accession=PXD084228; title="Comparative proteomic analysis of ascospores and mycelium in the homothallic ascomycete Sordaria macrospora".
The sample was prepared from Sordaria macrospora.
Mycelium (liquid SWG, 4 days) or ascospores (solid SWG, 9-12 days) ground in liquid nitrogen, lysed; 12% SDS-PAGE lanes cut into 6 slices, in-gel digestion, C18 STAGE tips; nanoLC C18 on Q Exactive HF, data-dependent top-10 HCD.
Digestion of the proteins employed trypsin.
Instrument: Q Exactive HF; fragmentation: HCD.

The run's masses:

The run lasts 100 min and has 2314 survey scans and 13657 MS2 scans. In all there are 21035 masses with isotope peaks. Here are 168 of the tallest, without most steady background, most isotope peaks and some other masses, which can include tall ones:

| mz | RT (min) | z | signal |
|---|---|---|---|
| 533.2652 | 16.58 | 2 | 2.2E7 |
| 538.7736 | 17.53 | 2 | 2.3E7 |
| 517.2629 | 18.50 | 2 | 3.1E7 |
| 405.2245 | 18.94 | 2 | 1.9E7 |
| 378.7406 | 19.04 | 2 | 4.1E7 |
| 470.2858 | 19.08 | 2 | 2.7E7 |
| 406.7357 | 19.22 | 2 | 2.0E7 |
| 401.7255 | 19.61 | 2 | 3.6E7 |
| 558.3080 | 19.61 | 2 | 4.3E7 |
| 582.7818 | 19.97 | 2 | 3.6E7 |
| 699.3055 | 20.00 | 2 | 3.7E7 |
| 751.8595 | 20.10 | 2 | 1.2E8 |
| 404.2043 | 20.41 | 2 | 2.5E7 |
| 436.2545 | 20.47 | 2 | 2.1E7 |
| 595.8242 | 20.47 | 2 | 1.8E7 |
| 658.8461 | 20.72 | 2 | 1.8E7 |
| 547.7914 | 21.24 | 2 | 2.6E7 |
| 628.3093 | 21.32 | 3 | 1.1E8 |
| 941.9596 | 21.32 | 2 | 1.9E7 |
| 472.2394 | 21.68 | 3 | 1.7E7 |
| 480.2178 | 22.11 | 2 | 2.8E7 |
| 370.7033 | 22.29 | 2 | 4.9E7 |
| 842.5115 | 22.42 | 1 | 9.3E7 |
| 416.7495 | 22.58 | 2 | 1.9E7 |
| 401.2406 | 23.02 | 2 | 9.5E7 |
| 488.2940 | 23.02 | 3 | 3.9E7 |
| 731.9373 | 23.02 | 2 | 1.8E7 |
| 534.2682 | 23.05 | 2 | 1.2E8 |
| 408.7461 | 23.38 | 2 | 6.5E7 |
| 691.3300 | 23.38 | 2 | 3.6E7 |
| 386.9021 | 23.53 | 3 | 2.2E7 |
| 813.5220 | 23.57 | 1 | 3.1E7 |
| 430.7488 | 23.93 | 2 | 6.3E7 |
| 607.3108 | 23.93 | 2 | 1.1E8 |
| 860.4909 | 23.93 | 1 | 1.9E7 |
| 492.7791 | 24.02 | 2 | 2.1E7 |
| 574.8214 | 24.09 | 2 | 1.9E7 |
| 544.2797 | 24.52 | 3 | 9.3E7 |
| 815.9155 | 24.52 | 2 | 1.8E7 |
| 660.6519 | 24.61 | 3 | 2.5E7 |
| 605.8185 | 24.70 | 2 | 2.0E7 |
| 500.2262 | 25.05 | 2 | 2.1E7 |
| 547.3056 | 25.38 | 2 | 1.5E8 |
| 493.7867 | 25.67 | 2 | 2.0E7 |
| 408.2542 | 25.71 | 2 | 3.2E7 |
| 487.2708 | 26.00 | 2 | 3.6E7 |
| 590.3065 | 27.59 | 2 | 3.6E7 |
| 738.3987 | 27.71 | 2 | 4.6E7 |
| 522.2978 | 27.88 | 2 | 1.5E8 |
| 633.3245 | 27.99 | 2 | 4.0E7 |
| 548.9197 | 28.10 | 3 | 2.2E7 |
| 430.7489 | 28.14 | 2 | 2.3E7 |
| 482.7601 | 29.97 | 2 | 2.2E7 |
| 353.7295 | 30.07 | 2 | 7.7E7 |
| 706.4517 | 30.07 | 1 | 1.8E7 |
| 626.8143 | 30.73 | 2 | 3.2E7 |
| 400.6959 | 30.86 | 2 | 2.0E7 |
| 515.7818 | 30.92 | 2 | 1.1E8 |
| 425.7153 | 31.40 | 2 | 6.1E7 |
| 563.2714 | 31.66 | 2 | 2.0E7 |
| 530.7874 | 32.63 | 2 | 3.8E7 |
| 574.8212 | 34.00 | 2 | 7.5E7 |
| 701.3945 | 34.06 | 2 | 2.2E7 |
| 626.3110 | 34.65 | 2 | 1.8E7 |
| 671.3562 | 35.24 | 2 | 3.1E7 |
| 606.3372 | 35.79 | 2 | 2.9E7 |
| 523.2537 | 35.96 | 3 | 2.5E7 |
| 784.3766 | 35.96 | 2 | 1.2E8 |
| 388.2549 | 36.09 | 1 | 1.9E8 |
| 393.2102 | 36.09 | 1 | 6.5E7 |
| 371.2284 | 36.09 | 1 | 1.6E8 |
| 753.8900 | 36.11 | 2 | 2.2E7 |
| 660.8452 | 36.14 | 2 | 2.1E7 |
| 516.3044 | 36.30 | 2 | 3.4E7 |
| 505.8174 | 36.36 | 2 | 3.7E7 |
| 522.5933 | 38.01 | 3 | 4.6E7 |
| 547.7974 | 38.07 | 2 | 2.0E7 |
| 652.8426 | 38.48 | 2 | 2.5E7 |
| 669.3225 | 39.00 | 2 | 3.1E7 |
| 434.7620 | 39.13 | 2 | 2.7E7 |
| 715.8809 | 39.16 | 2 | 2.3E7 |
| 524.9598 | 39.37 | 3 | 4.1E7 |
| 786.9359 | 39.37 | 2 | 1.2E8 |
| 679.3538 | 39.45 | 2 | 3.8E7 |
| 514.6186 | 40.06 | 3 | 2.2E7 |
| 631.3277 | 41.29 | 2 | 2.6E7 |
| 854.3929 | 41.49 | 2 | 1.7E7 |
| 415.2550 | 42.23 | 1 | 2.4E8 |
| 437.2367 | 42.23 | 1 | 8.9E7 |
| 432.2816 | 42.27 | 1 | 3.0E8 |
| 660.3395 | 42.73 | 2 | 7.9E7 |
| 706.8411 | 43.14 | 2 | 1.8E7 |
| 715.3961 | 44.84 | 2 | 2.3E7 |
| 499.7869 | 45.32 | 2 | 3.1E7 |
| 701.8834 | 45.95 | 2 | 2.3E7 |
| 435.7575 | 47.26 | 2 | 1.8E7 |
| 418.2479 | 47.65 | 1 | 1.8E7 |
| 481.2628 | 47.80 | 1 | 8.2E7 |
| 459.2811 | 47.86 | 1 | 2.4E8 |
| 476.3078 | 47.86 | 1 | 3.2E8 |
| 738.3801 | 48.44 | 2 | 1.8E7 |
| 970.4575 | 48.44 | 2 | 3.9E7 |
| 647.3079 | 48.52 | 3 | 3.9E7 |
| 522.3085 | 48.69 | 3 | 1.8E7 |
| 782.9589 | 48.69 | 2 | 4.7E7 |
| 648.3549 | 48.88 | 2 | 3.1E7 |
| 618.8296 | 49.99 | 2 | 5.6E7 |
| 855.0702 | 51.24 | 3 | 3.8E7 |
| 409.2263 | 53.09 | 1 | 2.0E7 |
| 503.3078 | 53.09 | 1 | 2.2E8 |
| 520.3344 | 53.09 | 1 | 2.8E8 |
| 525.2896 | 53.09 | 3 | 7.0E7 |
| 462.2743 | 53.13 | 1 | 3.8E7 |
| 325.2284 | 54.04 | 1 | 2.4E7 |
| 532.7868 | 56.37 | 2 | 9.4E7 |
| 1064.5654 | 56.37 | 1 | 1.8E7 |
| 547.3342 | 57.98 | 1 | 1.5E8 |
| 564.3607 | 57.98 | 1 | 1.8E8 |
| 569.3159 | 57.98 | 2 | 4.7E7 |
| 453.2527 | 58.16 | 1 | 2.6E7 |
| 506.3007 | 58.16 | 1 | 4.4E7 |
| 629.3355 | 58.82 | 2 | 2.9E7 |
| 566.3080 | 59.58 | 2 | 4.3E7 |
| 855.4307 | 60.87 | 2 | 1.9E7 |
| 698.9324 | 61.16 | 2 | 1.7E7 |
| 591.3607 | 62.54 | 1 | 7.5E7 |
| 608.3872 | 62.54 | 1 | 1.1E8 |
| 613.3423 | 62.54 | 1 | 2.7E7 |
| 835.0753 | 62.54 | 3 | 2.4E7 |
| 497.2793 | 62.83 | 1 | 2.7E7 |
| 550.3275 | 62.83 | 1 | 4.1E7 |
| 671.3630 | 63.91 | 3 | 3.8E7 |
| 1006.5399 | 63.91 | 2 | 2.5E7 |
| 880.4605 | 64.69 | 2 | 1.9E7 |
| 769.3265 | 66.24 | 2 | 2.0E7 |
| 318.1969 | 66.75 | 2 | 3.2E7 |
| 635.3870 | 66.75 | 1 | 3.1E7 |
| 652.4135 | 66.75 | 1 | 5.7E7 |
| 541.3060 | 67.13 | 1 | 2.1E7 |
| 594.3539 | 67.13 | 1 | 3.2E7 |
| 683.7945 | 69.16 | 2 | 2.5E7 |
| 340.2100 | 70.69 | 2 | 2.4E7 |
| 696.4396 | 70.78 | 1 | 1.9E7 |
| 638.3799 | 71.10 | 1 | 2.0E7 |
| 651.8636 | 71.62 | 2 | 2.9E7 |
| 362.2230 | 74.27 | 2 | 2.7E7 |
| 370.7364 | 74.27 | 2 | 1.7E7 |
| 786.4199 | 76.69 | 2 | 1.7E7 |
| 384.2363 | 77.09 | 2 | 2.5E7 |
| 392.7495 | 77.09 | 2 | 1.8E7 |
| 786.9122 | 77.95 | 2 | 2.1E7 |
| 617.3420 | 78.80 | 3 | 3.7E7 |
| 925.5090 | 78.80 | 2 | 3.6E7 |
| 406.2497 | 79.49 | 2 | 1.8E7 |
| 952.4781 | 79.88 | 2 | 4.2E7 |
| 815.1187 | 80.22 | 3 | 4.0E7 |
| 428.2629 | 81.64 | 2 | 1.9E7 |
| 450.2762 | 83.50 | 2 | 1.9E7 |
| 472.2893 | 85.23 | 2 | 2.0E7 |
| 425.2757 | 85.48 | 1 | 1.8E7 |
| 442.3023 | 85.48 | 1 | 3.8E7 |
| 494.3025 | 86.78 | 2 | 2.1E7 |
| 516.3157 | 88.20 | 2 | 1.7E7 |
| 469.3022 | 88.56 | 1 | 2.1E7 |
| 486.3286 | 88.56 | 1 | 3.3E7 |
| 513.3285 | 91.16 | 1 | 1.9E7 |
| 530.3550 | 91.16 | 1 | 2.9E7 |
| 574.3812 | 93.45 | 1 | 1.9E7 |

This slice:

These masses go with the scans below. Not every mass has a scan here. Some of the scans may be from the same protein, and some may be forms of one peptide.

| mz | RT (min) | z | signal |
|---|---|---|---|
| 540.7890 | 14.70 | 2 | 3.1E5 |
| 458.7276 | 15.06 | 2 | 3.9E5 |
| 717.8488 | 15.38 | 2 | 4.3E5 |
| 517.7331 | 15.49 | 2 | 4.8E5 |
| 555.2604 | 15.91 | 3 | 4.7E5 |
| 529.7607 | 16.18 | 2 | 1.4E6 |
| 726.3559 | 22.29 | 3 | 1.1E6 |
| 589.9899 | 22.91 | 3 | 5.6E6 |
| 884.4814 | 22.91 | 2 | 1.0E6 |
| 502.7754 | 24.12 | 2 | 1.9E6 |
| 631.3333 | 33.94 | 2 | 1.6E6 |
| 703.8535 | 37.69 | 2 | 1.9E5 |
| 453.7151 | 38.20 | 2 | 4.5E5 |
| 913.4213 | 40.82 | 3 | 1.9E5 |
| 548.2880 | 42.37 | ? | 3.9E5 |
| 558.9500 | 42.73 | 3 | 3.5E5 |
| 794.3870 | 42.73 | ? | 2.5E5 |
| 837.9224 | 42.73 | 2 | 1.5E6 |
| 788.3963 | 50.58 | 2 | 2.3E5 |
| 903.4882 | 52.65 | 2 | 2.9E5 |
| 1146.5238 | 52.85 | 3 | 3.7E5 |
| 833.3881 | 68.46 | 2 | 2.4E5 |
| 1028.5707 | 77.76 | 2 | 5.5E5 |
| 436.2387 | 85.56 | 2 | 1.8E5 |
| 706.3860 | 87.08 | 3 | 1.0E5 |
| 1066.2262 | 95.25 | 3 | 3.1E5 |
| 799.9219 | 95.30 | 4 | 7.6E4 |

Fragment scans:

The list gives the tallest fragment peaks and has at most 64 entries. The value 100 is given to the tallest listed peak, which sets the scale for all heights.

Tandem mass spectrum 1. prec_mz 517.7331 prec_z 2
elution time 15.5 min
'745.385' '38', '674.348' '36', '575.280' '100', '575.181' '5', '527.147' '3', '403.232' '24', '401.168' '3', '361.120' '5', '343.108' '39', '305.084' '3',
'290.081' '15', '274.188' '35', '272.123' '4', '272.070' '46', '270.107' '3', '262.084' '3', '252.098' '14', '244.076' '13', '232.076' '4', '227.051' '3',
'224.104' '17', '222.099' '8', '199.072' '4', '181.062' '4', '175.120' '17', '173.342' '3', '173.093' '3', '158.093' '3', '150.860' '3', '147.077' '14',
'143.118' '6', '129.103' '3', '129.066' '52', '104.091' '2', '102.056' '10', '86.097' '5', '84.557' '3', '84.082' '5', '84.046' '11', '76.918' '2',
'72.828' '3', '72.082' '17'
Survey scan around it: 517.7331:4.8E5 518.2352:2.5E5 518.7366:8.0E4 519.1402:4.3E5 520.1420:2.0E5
Matched peaks:
575.28	y5
272.07	b2-H2O
343.11	b3-H2O
745.39	y7
674.35	y6
274.19	y2
403.23	y3
72.08	immonium V
175.12	y1
290.08	b2
84.05	immonium E-H2O
102.06	a1
361.12	b3
272.12	int. VGD
232.08	int. C[+57.0215]A
401.17	int. VGDE
158.09	y1-NH3
262.08	a2
Candidates:
1) EC[+57.0215]AVGDEVR (confident)

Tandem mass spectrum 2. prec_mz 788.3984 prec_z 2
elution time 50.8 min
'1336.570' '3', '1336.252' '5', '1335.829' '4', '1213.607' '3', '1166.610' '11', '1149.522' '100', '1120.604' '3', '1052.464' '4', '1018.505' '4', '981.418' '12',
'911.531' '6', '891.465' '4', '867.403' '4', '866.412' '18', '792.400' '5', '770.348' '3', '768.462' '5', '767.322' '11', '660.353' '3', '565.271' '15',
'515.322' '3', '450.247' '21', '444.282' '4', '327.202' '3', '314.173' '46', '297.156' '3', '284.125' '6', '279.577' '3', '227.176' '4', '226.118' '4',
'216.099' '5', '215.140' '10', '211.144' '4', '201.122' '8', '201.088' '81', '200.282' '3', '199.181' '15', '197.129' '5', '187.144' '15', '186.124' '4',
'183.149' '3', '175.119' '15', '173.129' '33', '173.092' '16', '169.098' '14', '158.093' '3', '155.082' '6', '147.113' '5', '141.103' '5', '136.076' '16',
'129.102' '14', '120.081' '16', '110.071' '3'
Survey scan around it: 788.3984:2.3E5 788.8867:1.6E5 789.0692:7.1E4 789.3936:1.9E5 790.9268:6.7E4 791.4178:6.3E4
Matched peaks:
1149.52	y11
201.09	b2
314.17	b3
450.25	y4
866.41	y8
173.09	a2
120.08	immonium F
175.12	y1
199.18	int. LL-CO
565.27	y5
169.10	int. PA
981.42	y9
767.32	y7
284.13	int. PAD
141.10	int. PA-CO
1052.46	y10
211.14	int. LP
227.18	int. LL
158.09	y1-NH3
183.15	int. LP-CO
Candidates:
1) AELLPADVSDDAGFR (probable)

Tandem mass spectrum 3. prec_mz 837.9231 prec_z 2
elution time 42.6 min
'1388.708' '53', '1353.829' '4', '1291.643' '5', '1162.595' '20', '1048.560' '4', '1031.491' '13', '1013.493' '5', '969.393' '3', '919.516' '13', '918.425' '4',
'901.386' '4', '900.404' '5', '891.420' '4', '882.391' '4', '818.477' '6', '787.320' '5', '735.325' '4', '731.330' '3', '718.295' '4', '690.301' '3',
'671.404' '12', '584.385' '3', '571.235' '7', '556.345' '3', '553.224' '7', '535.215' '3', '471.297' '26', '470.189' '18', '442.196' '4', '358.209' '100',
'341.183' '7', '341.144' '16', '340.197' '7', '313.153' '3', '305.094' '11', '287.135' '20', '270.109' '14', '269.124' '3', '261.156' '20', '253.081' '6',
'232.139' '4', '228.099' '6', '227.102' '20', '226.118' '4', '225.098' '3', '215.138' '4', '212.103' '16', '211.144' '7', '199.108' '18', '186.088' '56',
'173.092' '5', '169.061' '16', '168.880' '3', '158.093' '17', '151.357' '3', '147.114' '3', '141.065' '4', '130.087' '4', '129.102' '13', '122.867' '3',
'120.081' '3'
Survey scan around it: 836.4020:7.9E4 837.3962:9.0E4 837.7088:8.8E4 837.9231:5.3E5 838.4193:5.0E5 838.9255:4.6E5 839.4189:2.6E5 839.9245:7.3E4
Matched peaks:
358.21	y3
186.09	b2
1388.71	y12
471.30	y4
287.14	b3
227.10	int. PE
1162.60	y10
261.16	y2
199.11	int. TP
470.19	int. PENE
158.09	a2
169.06	b2-NH3
212.10	int. PN
341.14	int. PEN
270.11	b3-NH3
919.52	y8
129.10	y1-H2O
671.40	y6
341.18	y3-NH3
340.20	y3-H2O
571.24	int. PENET
211.14	int. LP
818.48	y7
1291.64	y11
173.09	int. AT
130.09	y1-NH3
442.20	int. TPEN
1048.56	y9
584.39	y5
147.11	y1
120.08	immonium F
269.12	b3-H2O
Candidates:
1) NATPENETFSILPNK (confident)

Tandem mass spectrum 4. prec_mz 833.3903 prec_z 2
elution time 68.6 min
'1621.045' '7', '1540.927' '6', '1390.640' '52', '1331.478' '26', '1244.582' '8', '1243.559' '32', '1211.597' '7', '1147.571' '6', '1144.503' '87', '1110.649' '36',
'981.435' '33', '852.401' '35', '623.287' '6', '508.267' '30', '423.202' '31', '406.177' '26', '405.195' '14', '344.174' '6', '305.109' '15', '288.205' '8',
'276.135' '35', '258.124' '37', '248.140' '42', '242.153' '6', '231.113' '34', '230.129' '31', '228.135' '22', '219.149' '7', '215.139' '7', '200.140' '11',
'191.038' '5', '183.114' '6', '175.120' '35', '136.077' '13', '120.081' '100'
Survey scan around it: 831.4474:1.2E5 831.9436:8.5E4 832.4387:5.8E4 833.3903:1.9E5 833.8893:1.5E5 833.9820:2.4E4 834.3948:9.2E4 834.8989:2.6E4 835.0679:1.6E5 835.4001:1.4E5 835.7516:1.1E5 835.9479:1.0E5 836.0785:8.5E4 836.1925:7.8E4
Matched peaks:
120.08	immonium F
1144.50	y8
1390.64	y10
248.14	a2
258.12	b2-H2O
852.40	y6
175.12	y1
276.14	b2
981.44	y7
1243.56	y9
423.20	b3
508.27	y3
406.18	b3-NH3
405.20	b3-H2O
136.08	immonium Y
344.17	y2-NH3
623.29	y4
Candidates:
1) QFFVYETQDFWR (confident)

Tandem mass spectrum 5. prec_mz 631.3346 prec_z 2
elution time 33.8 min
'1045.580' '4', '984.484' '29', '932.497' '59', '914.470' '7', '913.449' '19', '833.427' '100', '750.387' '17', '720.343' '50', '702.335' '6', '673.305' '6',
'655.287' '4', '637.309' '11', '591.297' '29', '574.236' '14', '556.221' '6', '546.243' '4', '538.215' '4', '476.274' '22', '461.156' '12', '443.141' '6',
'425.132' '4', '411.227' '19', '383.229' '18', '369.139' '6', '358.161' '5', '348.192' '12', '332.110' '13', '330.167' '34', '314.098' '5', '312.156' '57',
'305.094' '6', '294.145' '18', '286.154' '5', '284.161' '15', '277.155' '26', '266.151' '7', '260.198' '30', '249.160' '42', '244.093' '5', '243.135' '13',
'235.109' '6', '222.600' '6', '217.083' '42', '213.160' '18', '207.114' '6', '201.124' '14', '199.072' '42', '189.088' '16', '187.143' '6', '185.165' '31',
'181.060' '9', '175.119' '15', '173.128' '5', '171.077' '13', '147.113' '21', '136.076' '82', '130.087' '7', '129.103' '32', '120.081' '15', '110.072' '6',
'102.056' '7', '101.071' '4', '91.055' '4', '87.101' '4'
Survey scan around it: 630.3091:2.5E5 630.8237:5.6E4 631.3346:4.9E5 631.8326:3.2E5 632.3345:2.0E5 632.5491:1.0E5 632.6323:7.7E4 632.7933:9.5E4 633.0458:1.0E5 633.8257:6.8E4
Matched peaks:
833.43	y7
932.50	y8
312.16	b3-H2O
720.34	y6
199.07	b2-H2O
217.08	b2
330.17	b3
129.10	y1-H2O
185.17	int. IV-CO
260.20	y2
591.30	y5
476.27	y4
147.11	y1
411.23	b4-H2O
213.16	int. IV
189.09	a2
201.12	int. SI
332.11	int. EDS
243.14	int. LE
461.16	int. EDSE
130.09	y1-NH3
102.06	a1
702.34	y6-H2O
358.16	int. LED
314.10	int. EDS-H2O
173.13	int. SI-CO
1045.58	y9
Candidates:
1) ESIVLEDSEIK (confident)
Further peaks fit a co-eluting peptide: LYAYINYANR/2 at m/z 630.83, with y1 175.12, b2 277.16, b3 348.19, y5 637.31, y6 750.39, y7 913.45

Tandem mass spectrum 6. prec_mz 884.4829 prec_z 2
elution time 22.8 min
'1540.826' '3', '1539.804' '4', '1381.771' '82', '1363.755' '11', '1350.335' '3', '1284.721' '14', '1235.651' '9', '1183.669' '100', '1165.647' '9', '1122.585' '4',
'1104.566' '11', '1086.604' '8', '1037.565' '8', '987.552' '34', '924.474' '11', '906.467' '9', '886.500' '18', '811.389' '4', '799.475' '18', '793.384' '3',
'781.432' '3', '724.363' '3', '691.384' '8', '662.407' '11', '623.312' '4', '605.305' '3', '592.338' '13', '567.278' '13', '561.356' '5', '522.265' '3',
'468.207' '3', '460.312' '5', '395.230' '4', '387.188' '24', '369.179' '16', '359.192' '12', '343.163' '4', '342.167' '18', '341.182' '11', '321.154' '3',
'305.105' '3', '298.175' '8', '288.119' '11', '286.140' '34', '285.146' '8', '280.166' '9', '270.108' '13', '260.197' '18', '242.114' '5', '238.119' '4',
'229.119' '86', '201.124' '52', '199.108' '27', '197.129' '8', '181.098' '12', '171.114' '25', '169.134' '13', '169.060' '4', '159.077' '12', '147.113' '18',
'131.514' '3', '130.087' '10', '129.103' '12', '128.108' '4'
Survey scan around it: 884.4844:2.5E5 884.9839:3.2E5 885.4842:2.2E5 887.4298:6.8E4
Matched peaks:
1183.67	y11
229.12	b2
1381.77	y13
201.12	a2
286.14	b3
987.55	y9
199.11	int. TP
171.11	int. TP-CO
387.19	b4
260.20	y2
147.11	y1
886.50	y8
799.48	y7
369.18	b4-H2O
1284.72	y12
592.34	y11²⁺
567.28	b6-H2O
169.13	int. PV-CO
270.11	int. EGT-H2O
159.08	int. GT
181.10	int. TP-H2O
129.10	y1-H2O
359.19	a4
288.12	int. EGT
662.41	y6
1363.76	y13-H2O
130.09	y1-NH3
1165.65	y11-H2O
280.17	int. TPV-H2O
691.38	y13²⁺
298.18	int. TPV
197.13	int. PV
1086.60	y10
561.36	y5
460.31	y4
395.23	int. PTPV
623.31	int. PVTSHT
522.27	int. PVTSH
Candidates:
1) VEGTPTPVTSHTTSIIK (confident)

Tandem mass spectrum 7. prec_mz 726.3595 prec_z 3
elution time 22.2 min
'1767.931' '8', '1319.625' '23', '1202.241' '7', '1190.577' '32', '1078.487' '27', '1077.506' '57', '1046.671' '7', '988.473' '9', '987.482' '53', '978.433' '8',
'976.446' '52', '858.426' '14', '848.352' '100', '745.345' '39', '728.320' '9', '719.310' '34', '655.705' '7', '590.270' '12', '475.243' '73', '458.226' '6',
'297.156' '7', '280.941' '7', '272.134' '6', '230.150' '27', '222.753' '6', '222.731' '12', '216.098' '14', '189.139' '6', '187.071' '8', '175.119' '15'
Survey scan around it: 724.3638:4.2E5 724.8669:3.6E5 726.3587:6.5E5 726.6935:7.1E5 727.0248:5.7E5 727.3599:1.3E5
Matched peaks:
848.35	y6
475.24	y3
1077.51	y8
987.48	b9
976.45	y7
745.35	b7
719.31	y5
1190.58	y9
230.15	int. TK
1319.63	y10
175.12	y1
216.10	int. SQ
858.43	b8
590.27	y4
728.32	b7-NH3
187.07	int. GE
297.16	b3-H2O
458.23	int. TNIE
272.13	y2-NH3
Candidates:
1) KGESQTNIEITKEEDWNR (confident)

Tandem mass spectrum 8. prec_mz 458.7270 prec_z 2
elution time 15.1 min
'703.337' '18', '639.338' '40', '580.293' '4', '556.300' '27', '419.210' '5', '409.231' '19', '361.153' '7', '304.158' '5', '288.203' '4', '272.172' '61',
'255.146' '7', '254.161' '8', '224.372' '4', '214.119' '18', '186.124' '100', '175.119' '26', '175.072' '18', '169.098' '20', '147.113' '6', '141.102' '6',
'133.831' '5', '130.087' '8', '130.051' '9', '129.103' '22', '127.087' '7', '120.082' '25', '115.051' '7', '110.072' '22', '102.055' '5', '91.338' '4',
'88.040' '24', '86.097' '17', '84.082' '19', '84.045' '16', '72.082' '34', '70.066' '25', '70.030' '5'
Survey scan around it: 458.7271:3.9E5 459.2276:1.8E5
Matched peaks:
186.12	a2
272.17	y2
639.34	y5-CH4SO
72.08	immonium V
556.30	y4
175.12	y1
120.08	immonium F
70.07	immonium P
110.07	immonium H
409.23	y3
214.12	b2
703.34	y5
254.16	y2-H2O
361.15	b3
255.15	y2-NH3
Candidates:
1) NVM[+15.9949]FHPR (confident)

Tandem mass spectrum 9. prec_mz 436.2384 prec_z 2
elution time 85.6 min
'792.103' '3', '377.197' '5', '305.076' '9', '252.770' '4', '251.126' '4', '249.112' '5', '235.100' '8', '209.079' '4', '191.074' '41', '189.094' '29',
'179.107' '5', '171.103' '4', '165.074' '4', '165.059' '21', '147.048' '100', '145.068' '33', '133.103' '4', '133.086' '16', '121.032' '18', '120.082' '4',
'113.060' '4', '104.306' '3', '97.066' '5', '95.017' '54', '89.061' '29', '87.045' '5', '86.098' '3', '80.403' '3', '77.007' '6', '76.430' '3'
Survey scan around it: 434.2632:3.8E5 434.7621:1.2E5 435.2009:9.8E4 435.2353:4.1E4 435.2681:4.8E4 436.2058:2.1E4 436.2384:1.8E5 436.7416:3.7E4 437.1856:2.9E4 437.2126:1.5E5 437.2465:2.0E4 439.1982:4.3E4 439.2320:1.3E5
Matched peaks: -
Candidates: unknown

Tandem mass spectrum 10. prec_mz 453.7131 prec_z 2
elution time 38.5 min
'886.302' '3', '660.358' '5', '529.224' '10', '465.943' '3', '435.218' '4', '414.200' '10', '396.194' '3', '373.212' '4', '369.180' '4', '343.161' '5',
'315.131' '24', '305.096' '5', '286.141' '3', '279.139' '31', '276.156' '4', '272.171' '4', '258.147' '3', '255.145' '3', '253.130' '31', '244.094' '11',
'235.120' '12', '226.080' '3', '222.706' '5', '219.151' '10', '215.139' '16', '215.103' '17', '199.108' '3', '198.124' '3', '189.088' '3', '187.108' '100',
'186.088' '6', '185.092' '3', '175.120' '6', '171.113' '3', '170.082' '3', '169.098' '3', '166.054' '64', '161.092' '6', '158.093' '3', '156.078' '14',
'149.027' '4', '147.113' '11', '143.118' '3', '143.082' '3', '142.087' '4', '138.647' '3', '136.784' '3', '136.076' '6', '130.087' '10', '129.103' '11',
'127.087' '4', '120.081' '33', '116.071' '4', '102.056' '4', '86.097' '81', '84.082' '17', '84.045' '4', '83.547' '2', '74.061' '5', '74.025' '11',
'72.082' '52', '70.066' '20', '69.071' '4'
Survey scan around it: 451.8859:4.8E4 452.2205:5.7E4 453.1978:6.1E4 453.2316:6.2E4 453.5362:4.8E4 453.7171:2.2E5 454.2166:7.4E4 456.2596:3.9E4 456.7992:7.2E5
Matched peaks:
187.11	a2
86.10	immonium L/I
166.05	y1
72.08	immonium V
279.14	y2
315.13	int. ANE
215.10	b2
215.14	y2-CH4SO
244.09	int. NE
529.22	b5
414.20	int. VANE
186.09	int. AN
343.16	int. NEV
84.05	immonium E-H2O
102.06	immonium E
143.12	int. VA-CO
258.15	a3
286.14	b3
171.11	int. VA
158.09	int. AN-CO
Candidates:
1) DVANEVIM[+15.9949] (probable)

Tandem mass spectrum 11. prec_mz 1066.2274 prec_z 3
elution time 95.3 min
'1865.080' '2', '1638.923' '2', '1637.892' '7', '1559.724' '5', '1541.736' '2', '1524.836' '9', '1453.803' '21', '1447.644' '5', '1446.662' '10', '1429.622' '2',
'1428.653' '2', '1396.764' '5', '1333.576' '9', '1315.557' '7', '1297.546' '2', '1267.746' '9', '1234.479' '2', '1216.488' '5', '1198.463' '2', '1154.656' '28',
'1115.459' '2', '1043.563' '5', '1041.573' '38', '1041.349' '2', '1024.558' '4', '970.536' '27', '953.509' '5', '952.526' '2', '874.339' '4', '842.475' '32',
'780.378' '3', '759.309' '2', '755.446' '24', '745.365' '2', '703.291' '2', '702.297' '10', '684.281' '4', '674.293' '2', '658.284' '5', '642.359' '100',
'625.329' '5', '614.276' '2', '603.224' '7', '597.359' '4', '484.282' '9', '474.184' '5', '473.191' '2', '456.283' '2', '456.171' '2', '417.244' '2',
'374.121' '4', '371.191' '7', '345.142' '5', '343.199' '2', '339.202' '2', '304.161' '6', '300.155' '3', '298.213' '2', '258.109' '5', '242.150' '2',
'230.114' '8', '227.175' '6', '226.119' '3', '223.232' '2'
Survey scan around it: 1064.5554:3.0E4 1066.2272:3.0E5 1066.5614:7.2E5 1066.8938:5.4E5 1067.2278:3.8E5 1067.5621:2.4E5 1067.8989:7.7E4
Matched peaks:
642.36	y5
1041.57	y9
842.48	y7
1154.66	y10
970.54	y8
755.45	y6
1453.80	y13
702.30	b6
1446.66	b14
1267.75	y11
1333.58	b13
1524.84	y14
230.11	b2
603.22	b5
371.19	int. QLE
1315.56	b13-H2O
227.18	int. II
304.16	y2
1216.49	b12-H2O
1559.72	b15
953.51	y8-NH3
625.33	y5-NH3
474.18	b4
345.14	b3
1396.76	y12
258.11	int. AGE
874.34	b8
1024.56	y9-NH3
374.12	int. DEE
684.28	b6-H2O
300.16	int. GEI
226.12	int. PQ
456.17	b4-H2O
242.15	int. QL
1428.65	b14-H2O
298.21	int. ILA
1429.62	b14-NH3
759.31	b7
417.24	y3
952.53	y8-H2O
473.19	int. DEEV
1541.74	b15-H2O
339.20	int. LPQ
1115.46	b11-H2O
Candidates:
1) TQDEEVGDGTTTVIILAGEILAQSLPQLER (confident)

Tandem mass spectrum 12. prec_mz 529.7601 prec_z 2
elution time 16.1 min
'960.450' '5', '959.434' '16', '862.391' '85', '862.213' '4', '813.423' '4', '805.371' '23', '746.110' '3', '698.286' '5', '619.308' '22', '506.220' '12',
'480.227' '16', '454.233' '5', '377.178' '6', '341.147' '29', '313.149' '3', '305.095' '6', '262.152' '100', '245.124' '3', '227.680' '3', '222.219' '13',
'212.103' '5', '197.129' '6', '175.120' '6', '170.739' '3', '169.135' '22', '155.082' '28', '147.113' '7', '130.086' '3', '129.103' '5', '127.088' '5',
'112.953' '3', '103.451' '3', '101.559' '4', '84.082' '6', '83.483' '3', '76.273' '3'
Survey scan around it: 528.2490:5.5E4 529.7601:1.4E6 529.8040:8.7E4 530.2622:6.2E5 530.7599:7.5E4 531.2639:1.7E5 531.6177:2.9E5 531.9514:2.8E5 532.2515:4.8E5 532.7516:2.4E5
Matched peaks:
262.15	y2
862.39	y8
341.15	int. PGGE
155.08	int. PG
805.37	y7
169.14	a2
619.31	y5
480.23	y9²⁺
506.22	y4
175.12	y1
197.13	b2
377.18	y3
454.23	int. PGGEI
127.09	int. PG-CO
212.10	int. PGG
245.12	y2-NH3
Candidates:
1) VPGGEIEDSR (confident)

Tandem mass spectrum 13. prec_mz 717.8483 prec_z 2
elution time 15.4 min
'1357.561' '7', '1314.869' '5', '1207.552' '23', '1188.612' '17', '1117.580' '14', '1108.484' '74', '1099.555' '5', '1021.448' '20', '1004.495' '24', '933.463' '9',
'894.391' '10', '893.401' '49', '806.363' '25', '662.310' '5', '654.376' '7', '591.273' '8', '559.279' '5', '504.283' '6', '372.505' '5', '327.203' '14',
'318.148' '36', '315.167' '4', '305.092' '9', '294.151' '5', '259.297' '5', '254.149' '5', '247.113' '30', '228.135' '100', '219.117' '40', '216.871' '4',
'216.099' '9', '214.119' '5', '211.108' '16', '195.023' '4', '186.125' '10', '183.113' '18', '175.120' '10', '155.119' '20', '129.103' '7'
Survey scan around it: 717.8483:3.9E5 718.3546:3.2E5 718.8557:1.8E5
Matched peaks:
228.14	b2
1108.48	y11
893.40	y9
806.36	y8
1207.55	y12
1021.45	y10
211.11	b2-NH3
327.20	b3
186.13	int. NV-CO
175.12	y1
216.10	int. SQ
591.27	y5
214.12	int. NV
662.31	y6
315.17	int. VSQ
Candidates:
1) INVSQSSGAGETER (confident)
Further peaks fit a co-eluting peptide: M[+15.9949]VALATTATHSSTK/2 at m/z 717.87, with b2 247.11, b3 318.15, y5 559.28, y9 933.46, y10 1004.50, y11 1117.58

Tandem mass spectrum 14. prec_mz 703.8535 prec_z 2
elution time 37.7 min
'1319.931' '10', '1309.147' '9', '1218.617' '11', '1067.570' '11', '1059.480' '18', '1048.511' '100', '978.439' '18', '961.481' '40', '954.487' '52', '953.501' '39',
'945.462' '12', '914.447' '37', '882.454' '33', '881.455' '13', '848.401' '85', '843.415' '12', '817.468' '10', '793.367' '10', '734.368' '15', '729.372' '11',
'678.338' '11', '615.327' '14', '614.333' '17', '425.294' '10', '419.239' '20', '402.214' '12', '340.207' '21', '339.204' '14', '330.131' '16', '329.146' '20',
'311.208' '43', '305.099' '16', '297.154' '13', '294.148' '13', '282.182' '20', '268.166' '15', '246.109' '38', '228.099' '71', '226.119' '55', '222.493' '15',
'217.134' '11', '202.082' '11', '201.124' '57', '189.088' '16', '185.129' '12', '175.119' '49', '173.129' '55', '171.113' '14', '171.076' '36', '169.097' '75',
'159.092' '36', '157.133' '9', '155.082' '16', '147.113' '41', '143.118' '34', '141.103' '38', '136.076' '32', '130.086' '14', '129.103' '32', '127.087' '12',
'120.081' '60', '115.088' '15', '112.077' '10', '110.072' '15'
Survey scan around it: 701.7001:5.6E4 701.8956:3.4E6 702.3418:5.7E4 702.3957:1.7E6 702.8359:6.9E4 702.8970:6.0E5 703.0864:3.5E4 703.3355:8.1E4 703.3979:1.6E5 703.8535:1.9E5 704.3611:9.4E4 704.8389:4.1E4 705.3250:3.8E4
Matched peaks:
1048.51	y9
848.40	y7
228.10	b3-H2O
120.08	immonium F
175.12	y1
961.48	y8
246.11	b3
171.08	b2-H2O
419.24	y3
189.09	b2
734.37	y6
402.21	y3-NH3
1218.62	y11
Candidates:
1) STGLSLNSNNPFR (confident)

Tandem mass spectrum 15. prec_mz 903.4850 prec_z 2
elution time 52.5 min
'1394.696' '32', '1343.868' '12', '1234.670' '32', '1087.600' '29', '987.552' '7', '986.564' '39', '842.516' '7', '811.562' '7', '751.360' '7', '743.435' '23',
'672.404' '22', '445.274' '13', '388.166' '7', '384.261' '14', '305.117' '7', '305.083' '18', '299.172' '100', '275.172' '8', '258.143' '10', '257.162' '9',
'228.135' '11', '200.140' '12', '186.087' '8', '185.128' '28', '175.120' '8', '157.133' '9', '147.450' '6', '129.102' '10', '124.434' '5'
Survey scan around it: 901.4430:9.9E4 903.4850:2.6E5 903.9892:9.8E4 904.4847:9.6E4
Matched peaks:
299.17	b3
986.56	y11
1394.70	y14
1234.67	y13
1087.60	y12
185.13	b2
743.44	y8
672.40	y7
445.27	y4
200.14	int. NI-CO
228.14	int. NI
129.10	y1-H2O
258.14	y2-NH3
157.13	a2
257.16	y2-H2O
186.09	int. AN
275.17	y2
842.52	y9
388.17	int. NIC[+57.0215]
Candidates:
1) IANIC[+57.0215]FTGSVAGGLAVQK (confident)

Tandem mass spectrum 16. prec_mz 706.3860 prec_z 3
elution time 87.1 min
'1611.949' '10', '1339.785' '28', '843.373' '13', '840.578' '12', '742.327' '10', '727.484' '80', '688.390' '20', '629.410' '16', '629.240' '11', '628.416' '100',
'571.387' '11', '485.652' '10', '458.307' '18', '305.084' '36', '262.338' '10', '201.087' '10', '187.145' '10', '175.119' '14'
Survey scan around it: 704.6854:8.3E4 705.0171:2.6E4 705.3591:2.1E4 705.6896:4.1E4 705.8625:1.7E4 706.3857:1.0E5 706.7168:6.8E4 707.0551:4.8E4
Matched peaks:
628.42	y6
727.48	y7
1339.79	y13-H2O
458.31	y4
175.12	y1
843.37	b8-H2O
840.58	y8
629.24	b6-H2O
571.39	y5
201.09	b2
742.33	b7-H2O
Candidates:
1) EADTETITIESSLVGLIIGR (probable)

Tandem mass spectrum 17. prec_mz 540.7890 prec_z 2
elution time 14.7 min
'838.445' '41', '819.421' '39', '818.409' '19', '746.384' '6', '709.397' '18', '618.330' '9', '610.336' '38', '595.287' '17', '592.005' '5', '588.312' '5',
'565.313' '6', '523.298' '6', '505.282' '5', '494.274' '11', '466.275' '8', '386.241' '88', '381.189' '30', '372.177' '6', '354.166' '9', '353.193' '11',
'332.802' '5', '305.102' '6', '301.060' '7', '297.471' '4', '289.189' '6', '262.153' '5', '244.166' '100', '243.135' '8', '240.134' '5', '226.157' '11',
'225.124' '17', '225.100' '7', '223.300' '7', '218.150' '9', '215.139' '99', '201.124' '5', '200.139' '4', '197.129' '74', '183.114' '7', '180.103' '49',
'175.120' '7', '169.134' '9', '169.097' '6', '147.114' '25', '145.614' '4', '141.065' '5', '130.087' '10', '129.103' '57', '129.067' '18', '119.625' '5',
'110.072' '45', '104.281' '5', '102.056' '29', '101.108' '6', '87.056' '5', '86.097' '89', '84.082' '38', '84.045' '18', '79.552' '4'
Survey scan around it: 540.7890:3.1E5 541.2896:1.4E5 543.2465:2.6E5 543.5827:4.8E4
Matched peaks:
215.14	a2
86.10	immonium L/I
386.24	y4
129.10	y1-H2O
110.07	immonium H
838.45	y8
610.34	y6
84.08	immonium K-NH3
102.06	a1
147.11	y1
84.05	immonium E-H2O
709.40	y7
225.12	b2-H2O
130.09	y1-NH3
354.17	b3-H2O
218.15	y2
243.14	b2
225.10	int. SH
523.30	y5
169.10	int. PA
289.19	y3
372.18	b3
101.11	immonium K
240.13	int. PAA
262.15	y5²⁺
201.12	y2-NH3
200.14	y2-H2O
Candidates:
1) EIEVSHPAAK (confident)

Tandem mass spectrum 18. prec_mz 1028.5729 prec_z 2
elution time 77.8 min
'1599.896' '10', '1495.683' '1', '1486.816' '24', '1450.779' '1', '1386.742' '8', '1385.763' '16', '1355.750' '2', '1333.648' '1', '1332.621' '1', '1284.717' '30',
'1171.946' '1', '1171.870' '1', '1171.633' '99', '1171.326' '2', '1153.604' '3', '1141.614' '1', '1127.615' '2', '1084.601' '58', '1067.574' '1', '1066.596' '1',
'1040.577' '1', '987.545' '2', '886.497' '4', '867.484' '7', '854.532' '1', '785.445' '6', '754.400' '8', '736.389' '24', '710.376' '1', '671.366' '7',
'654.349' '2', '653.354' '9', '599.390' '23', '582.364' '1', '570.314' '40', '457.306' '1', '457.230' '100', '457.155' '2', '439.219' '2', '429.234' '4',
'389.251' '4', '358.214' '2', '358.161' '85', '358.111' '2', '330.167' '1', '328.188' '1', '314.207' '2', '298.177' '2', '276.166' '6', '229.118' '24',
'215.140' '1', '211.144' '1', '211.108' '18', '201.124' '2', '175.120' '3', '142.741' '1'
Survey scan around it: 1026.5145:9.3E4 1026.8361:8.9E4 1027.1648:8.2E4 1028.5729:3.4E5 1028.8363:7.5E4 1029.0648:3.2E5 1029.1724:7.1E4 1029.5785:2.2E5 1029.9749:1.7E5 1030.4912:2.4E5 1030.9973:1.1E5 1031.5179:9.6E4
Matched peaks:
457.23	b4
1171.63	y11
358.16	b3
1084.60	y10
570.31	b5
1284.72	y12
1486.82	y14
229.12	b2
599.39	y5
211.11	b2-H2O
1385.76	y13
1599.90	y15
653.35	b6-H2O
754.40	b7-H2O
671.37	b6
867.48	b8-H2O
276.17	y2
785.45	y7
389.25	y3
429.23	a4
886.50	y8
175.12	y1
439.22	b4-H2O
987.55	y9
298.18	int. ISP
314.21	int. VIT
201.12	a2
211.14	int. PI
215.14	int. IT
582.36	y5-NH3
1066.60	y10-H2O
1067.57	y10-NH3
330.17	a3
328.19	int. VEV
Candidates:
1) [+42.0106]-SVEVITTISPTTGEPIITR (confident)

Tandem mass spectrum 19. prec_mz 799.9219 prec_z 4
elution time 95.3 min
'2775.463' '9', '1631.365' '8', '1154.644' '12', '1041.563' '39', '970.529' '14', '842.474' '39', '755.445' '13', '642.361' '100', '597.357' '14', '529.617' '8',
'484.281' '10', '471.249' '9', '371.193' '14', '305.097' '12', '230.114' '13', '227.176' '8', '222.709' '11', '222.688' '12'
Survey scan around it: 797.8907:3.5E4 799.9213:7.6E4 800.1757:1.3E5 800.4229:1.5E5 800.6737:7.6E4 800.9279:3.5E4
Same neutral mass as scan 11, in a different charge state and at about the same time. Shared peaks include that scan's b2, y5, y6, y7, y8, y9 and y10.
Matched peaks:
642.36	y5
842.47	y7
1041.56	y9
970.53	y8
371.19	int. QLE
755.45	y6
230.11	b2
1154.64	y10
227.18	int. II
Candidates:
1) TQDEEVGDGTTTVIILAGEILAQSLPQLER (possible)

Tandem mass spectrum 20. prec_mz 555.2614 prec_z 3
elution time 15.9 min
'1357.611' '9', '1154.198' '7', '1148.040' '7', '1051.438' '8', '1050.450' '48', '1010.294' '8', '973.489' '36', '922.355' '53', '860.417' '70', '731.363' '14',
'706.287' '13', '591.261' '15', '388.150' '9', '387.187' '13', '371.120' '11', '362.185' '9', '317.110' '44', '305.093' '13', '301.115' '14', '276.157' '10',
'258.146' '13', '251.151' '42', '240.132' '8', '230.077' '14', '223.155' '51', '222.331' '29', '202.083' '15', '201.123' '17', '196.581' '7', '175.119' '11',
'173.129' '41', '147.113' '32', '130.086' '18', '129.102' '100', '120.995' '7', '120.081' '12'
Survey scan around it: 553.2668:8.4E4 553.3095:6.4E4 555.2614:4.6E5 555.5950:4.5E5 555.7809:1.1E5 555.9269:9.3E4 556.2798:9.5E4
Matched peaks:
129.10	y1-H2O
922.36	y8
1050.45	y9
317.11	int. SND
173.13	a2
147.11	y1
130.09	y1-NH3
201.12	b2
591.26	y5
301.12	int. NDA
258.15	y2-H2O
387.19	y3-H2O
706.29	y6
276.16	y2
Candidates:
1) ISNDALKDTDGEEEK (confident)

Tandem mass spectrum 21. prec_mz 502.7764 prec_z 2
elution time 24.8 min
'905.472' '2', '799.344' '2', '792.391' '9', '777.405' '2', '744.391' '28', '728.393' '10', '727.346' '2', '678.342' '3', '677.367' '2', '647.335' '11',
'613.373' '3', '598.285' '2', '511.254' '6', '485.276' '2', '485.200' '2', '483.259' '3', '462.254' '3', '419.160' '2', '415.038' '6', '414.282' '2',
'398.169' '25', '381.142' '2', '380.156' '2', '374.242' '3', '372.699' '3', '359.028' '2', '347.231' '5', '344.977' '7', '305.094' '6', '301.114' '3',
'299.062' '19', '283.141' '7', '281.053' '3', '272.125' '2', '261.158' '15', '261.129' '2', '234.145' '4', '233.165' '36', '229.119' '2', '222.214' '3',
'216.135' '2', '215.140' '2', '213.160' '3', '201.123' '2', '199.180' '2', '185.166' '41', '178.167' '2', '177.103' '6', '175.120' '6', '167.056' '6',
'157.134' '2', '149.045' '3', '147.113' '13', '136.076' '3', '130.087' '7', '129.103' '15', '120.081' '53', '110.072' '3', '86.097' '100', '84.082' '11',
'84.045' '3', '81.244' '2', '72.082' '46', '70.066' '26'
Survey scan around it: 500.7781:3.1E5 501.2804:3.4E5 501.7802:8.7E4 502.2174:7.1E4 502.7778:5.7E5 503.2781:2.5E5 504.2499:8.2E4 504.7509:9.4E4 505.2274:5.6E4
Matched peaks:
86.10	immonium L/I
120.08	immonium F
233.17	a2
744.39	y7
70.07	immonium P
398.17	int. PGQD
129.10	y1-H2O
261.16	b2
147.11	y1
647.34	y6
84.08	immonium K-NH3
130.09	y1-NH3
283.14	int. PGQ
511.25	int. PGQDI
347.23	y3
234.15	y2
301.11	int. GQD
462.25	y4
372.70	y7²⁺
84.05	immonium Q-NH3
598.29	int. PGQDIS
201.12	int. IS
216.14	y2-H2O
229.12	int. DI
Candidates:
1) IFPGQDISK (probable)
Further peaks fit a co-eluting peptide: VLDGVM[+15.9949]LNK/2 at m/z 502.78, with b2 213.16, y3 374.24, y6 677.37, y7 792.39, y8 905.47

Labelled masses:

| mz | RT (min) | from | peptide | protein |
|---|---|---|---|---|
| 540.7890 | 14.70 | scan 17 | EIEVSHPAAK | T-complex protein 1 subunit gamma (A0A8S8ZL63) |
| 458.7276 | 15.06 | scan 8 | NVM[+15.9949]FHPR | T-complex protein 1 subunit gamma (A0A8S8ZL63) |
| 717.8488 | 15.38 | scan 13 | INVSQSSGAGETER | K Homology domain-containing protein (A0A8S8ZKR0) |
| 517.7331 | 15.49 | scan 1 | EC[+57.0215]AVGDEVR | Mannose-1-phosphate guanyltransferase (A0A8S8ZJ48) |
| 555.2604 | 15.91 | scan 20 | ISNDALKDTDGEEEK | aldehyde dehydrogenase (NAD(+)) (A0A8S8ZIJ7) |
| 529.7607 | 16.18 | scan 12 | VPGGEIEDSR | T-complex protein 1 subunit gamma (A0A8S8ZL63) |
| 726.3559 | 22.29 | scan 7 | KGESQTNIEITKEEDWNR | T-complex protein 1 subunit gamma (A0A8S8ZL63) |
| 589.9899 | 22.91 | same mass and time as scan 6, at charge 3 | VEGTPTPVTSHTTSIIK | Mannose-1-phosphate guanyltransferase (A0A8S8ZJ48) |
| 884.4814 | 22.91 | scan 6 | VEGTPTPVTSHTTSIIK | Mannose-1-phosphate guanyltransferase (A0A8S8ZJ48) |
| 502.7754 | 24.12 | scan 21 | IFPGQDISK | Phosphotransferase (A0A8S8ZJH6) |
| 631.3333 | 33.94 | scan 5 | ESIVLEDSEIK | Mannose-1-phosphate guanyltransferase (A0A8S8ZJ48) |
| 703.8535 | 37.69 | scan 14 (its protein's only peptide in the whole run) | STGLSLNSNNPFR | Pal1 cell morphology protein (A0A8S8ZXC7) (rests on one peptide) |
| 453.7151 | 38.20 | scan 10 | DVANEVIM[+15.9949] | Mannose-1-phosphate guanyltransferase (A0A8S8ZJ48) |
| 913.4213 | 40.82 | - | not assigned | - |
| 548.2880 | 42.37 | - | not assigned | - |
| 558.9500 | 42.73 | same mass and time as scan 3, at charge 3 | NATPENETFSILPNK | aldehyde dehydrogenase (NAD(+)) (A0A8S8ZIJ7) |
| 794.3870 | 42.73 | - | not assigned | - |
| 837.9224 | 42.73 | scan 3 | NATPENETFSILPNK | aldehyde dehydrogenase (NAD(+)) (A0A8S8ZIJ7) |
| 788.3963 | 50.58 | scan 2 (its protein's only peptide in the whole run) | AELLPADVSDDAGFR | RRM domain-containing protein (A0A8S8ZIP2) (rests on one peptide) |
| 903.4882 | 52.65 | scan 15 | IANIC[+57.0215]FTGSVAGGLAVQK | aldehyde dehydrogenase (NAD(+)) (A0A8S8ZIJ7) |
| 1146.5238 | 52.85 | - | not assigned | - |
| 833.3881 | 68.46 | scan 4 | QFFVYETQDFWR | Mannose-1-phosphate guanyltransferase (A0A8S8ZJ48) |
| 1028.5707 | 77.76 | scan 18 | [+42.0106]-SVEVITTISPTTGEPIITR | aldehyde dehydrogenase (NAD(+)) (A0A8S8ZIJ7) |
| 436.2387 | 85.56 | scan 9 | not assigned | - |
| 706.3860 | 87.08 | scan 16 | EADTETITIESSLVGLIIGR | K Homology domain-containing protein (A0A8S8ZKR0) |
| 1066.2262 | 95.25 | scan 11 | TQDEEVGDGTTTVIILAGEILAQSLPQLER | T-complex protein 1 subunit gamma (A0A8S8ZL63) |
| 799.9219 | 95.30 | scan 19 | TQDEEVGDGTTTVIILAGEILAQSLPQLER (uncertain) | T-complex protein 1 subunit gamma (A0A8S8ZL63), if the peptide is right |

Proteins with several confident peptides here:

- Scans 1, 4, 5, 6 and 10: 5 peptides of Mannose-1-phosphate guanyltransferase (SMACR_06963, A0A8S8ZJ48). These scans cover residues 274-285, 358-368, 390-406, 420-428 and 443-450 of its 450 residues.
- Scans 3, 15, 18 and 20: 4 peptides of aldehyde dehydrogenase (NAD(+)) (SMACR_03754, A0A8S8ZIJ7). These scans cover residues 2-20, 100-114, 204-221 and 332-346 of its 467 residues.
- Scans 7, 8, 11, 12 and 17: 5 peptides of T-complex protein 1 subunit gamma (SMACR_02519, A0A8S8ZL63). These scans cover residues 68-77, 85-114, 204-213, 249-266 and 400-406 of its 540 residues. Scan 19 may belong here too.
- Scans 13 and 16: 2 peptides of K Homology domain-containing protein (SMACR_08717, A0A8S8ZKR0). These scans cover residues 212-231 and 453-466 of its 583 residues.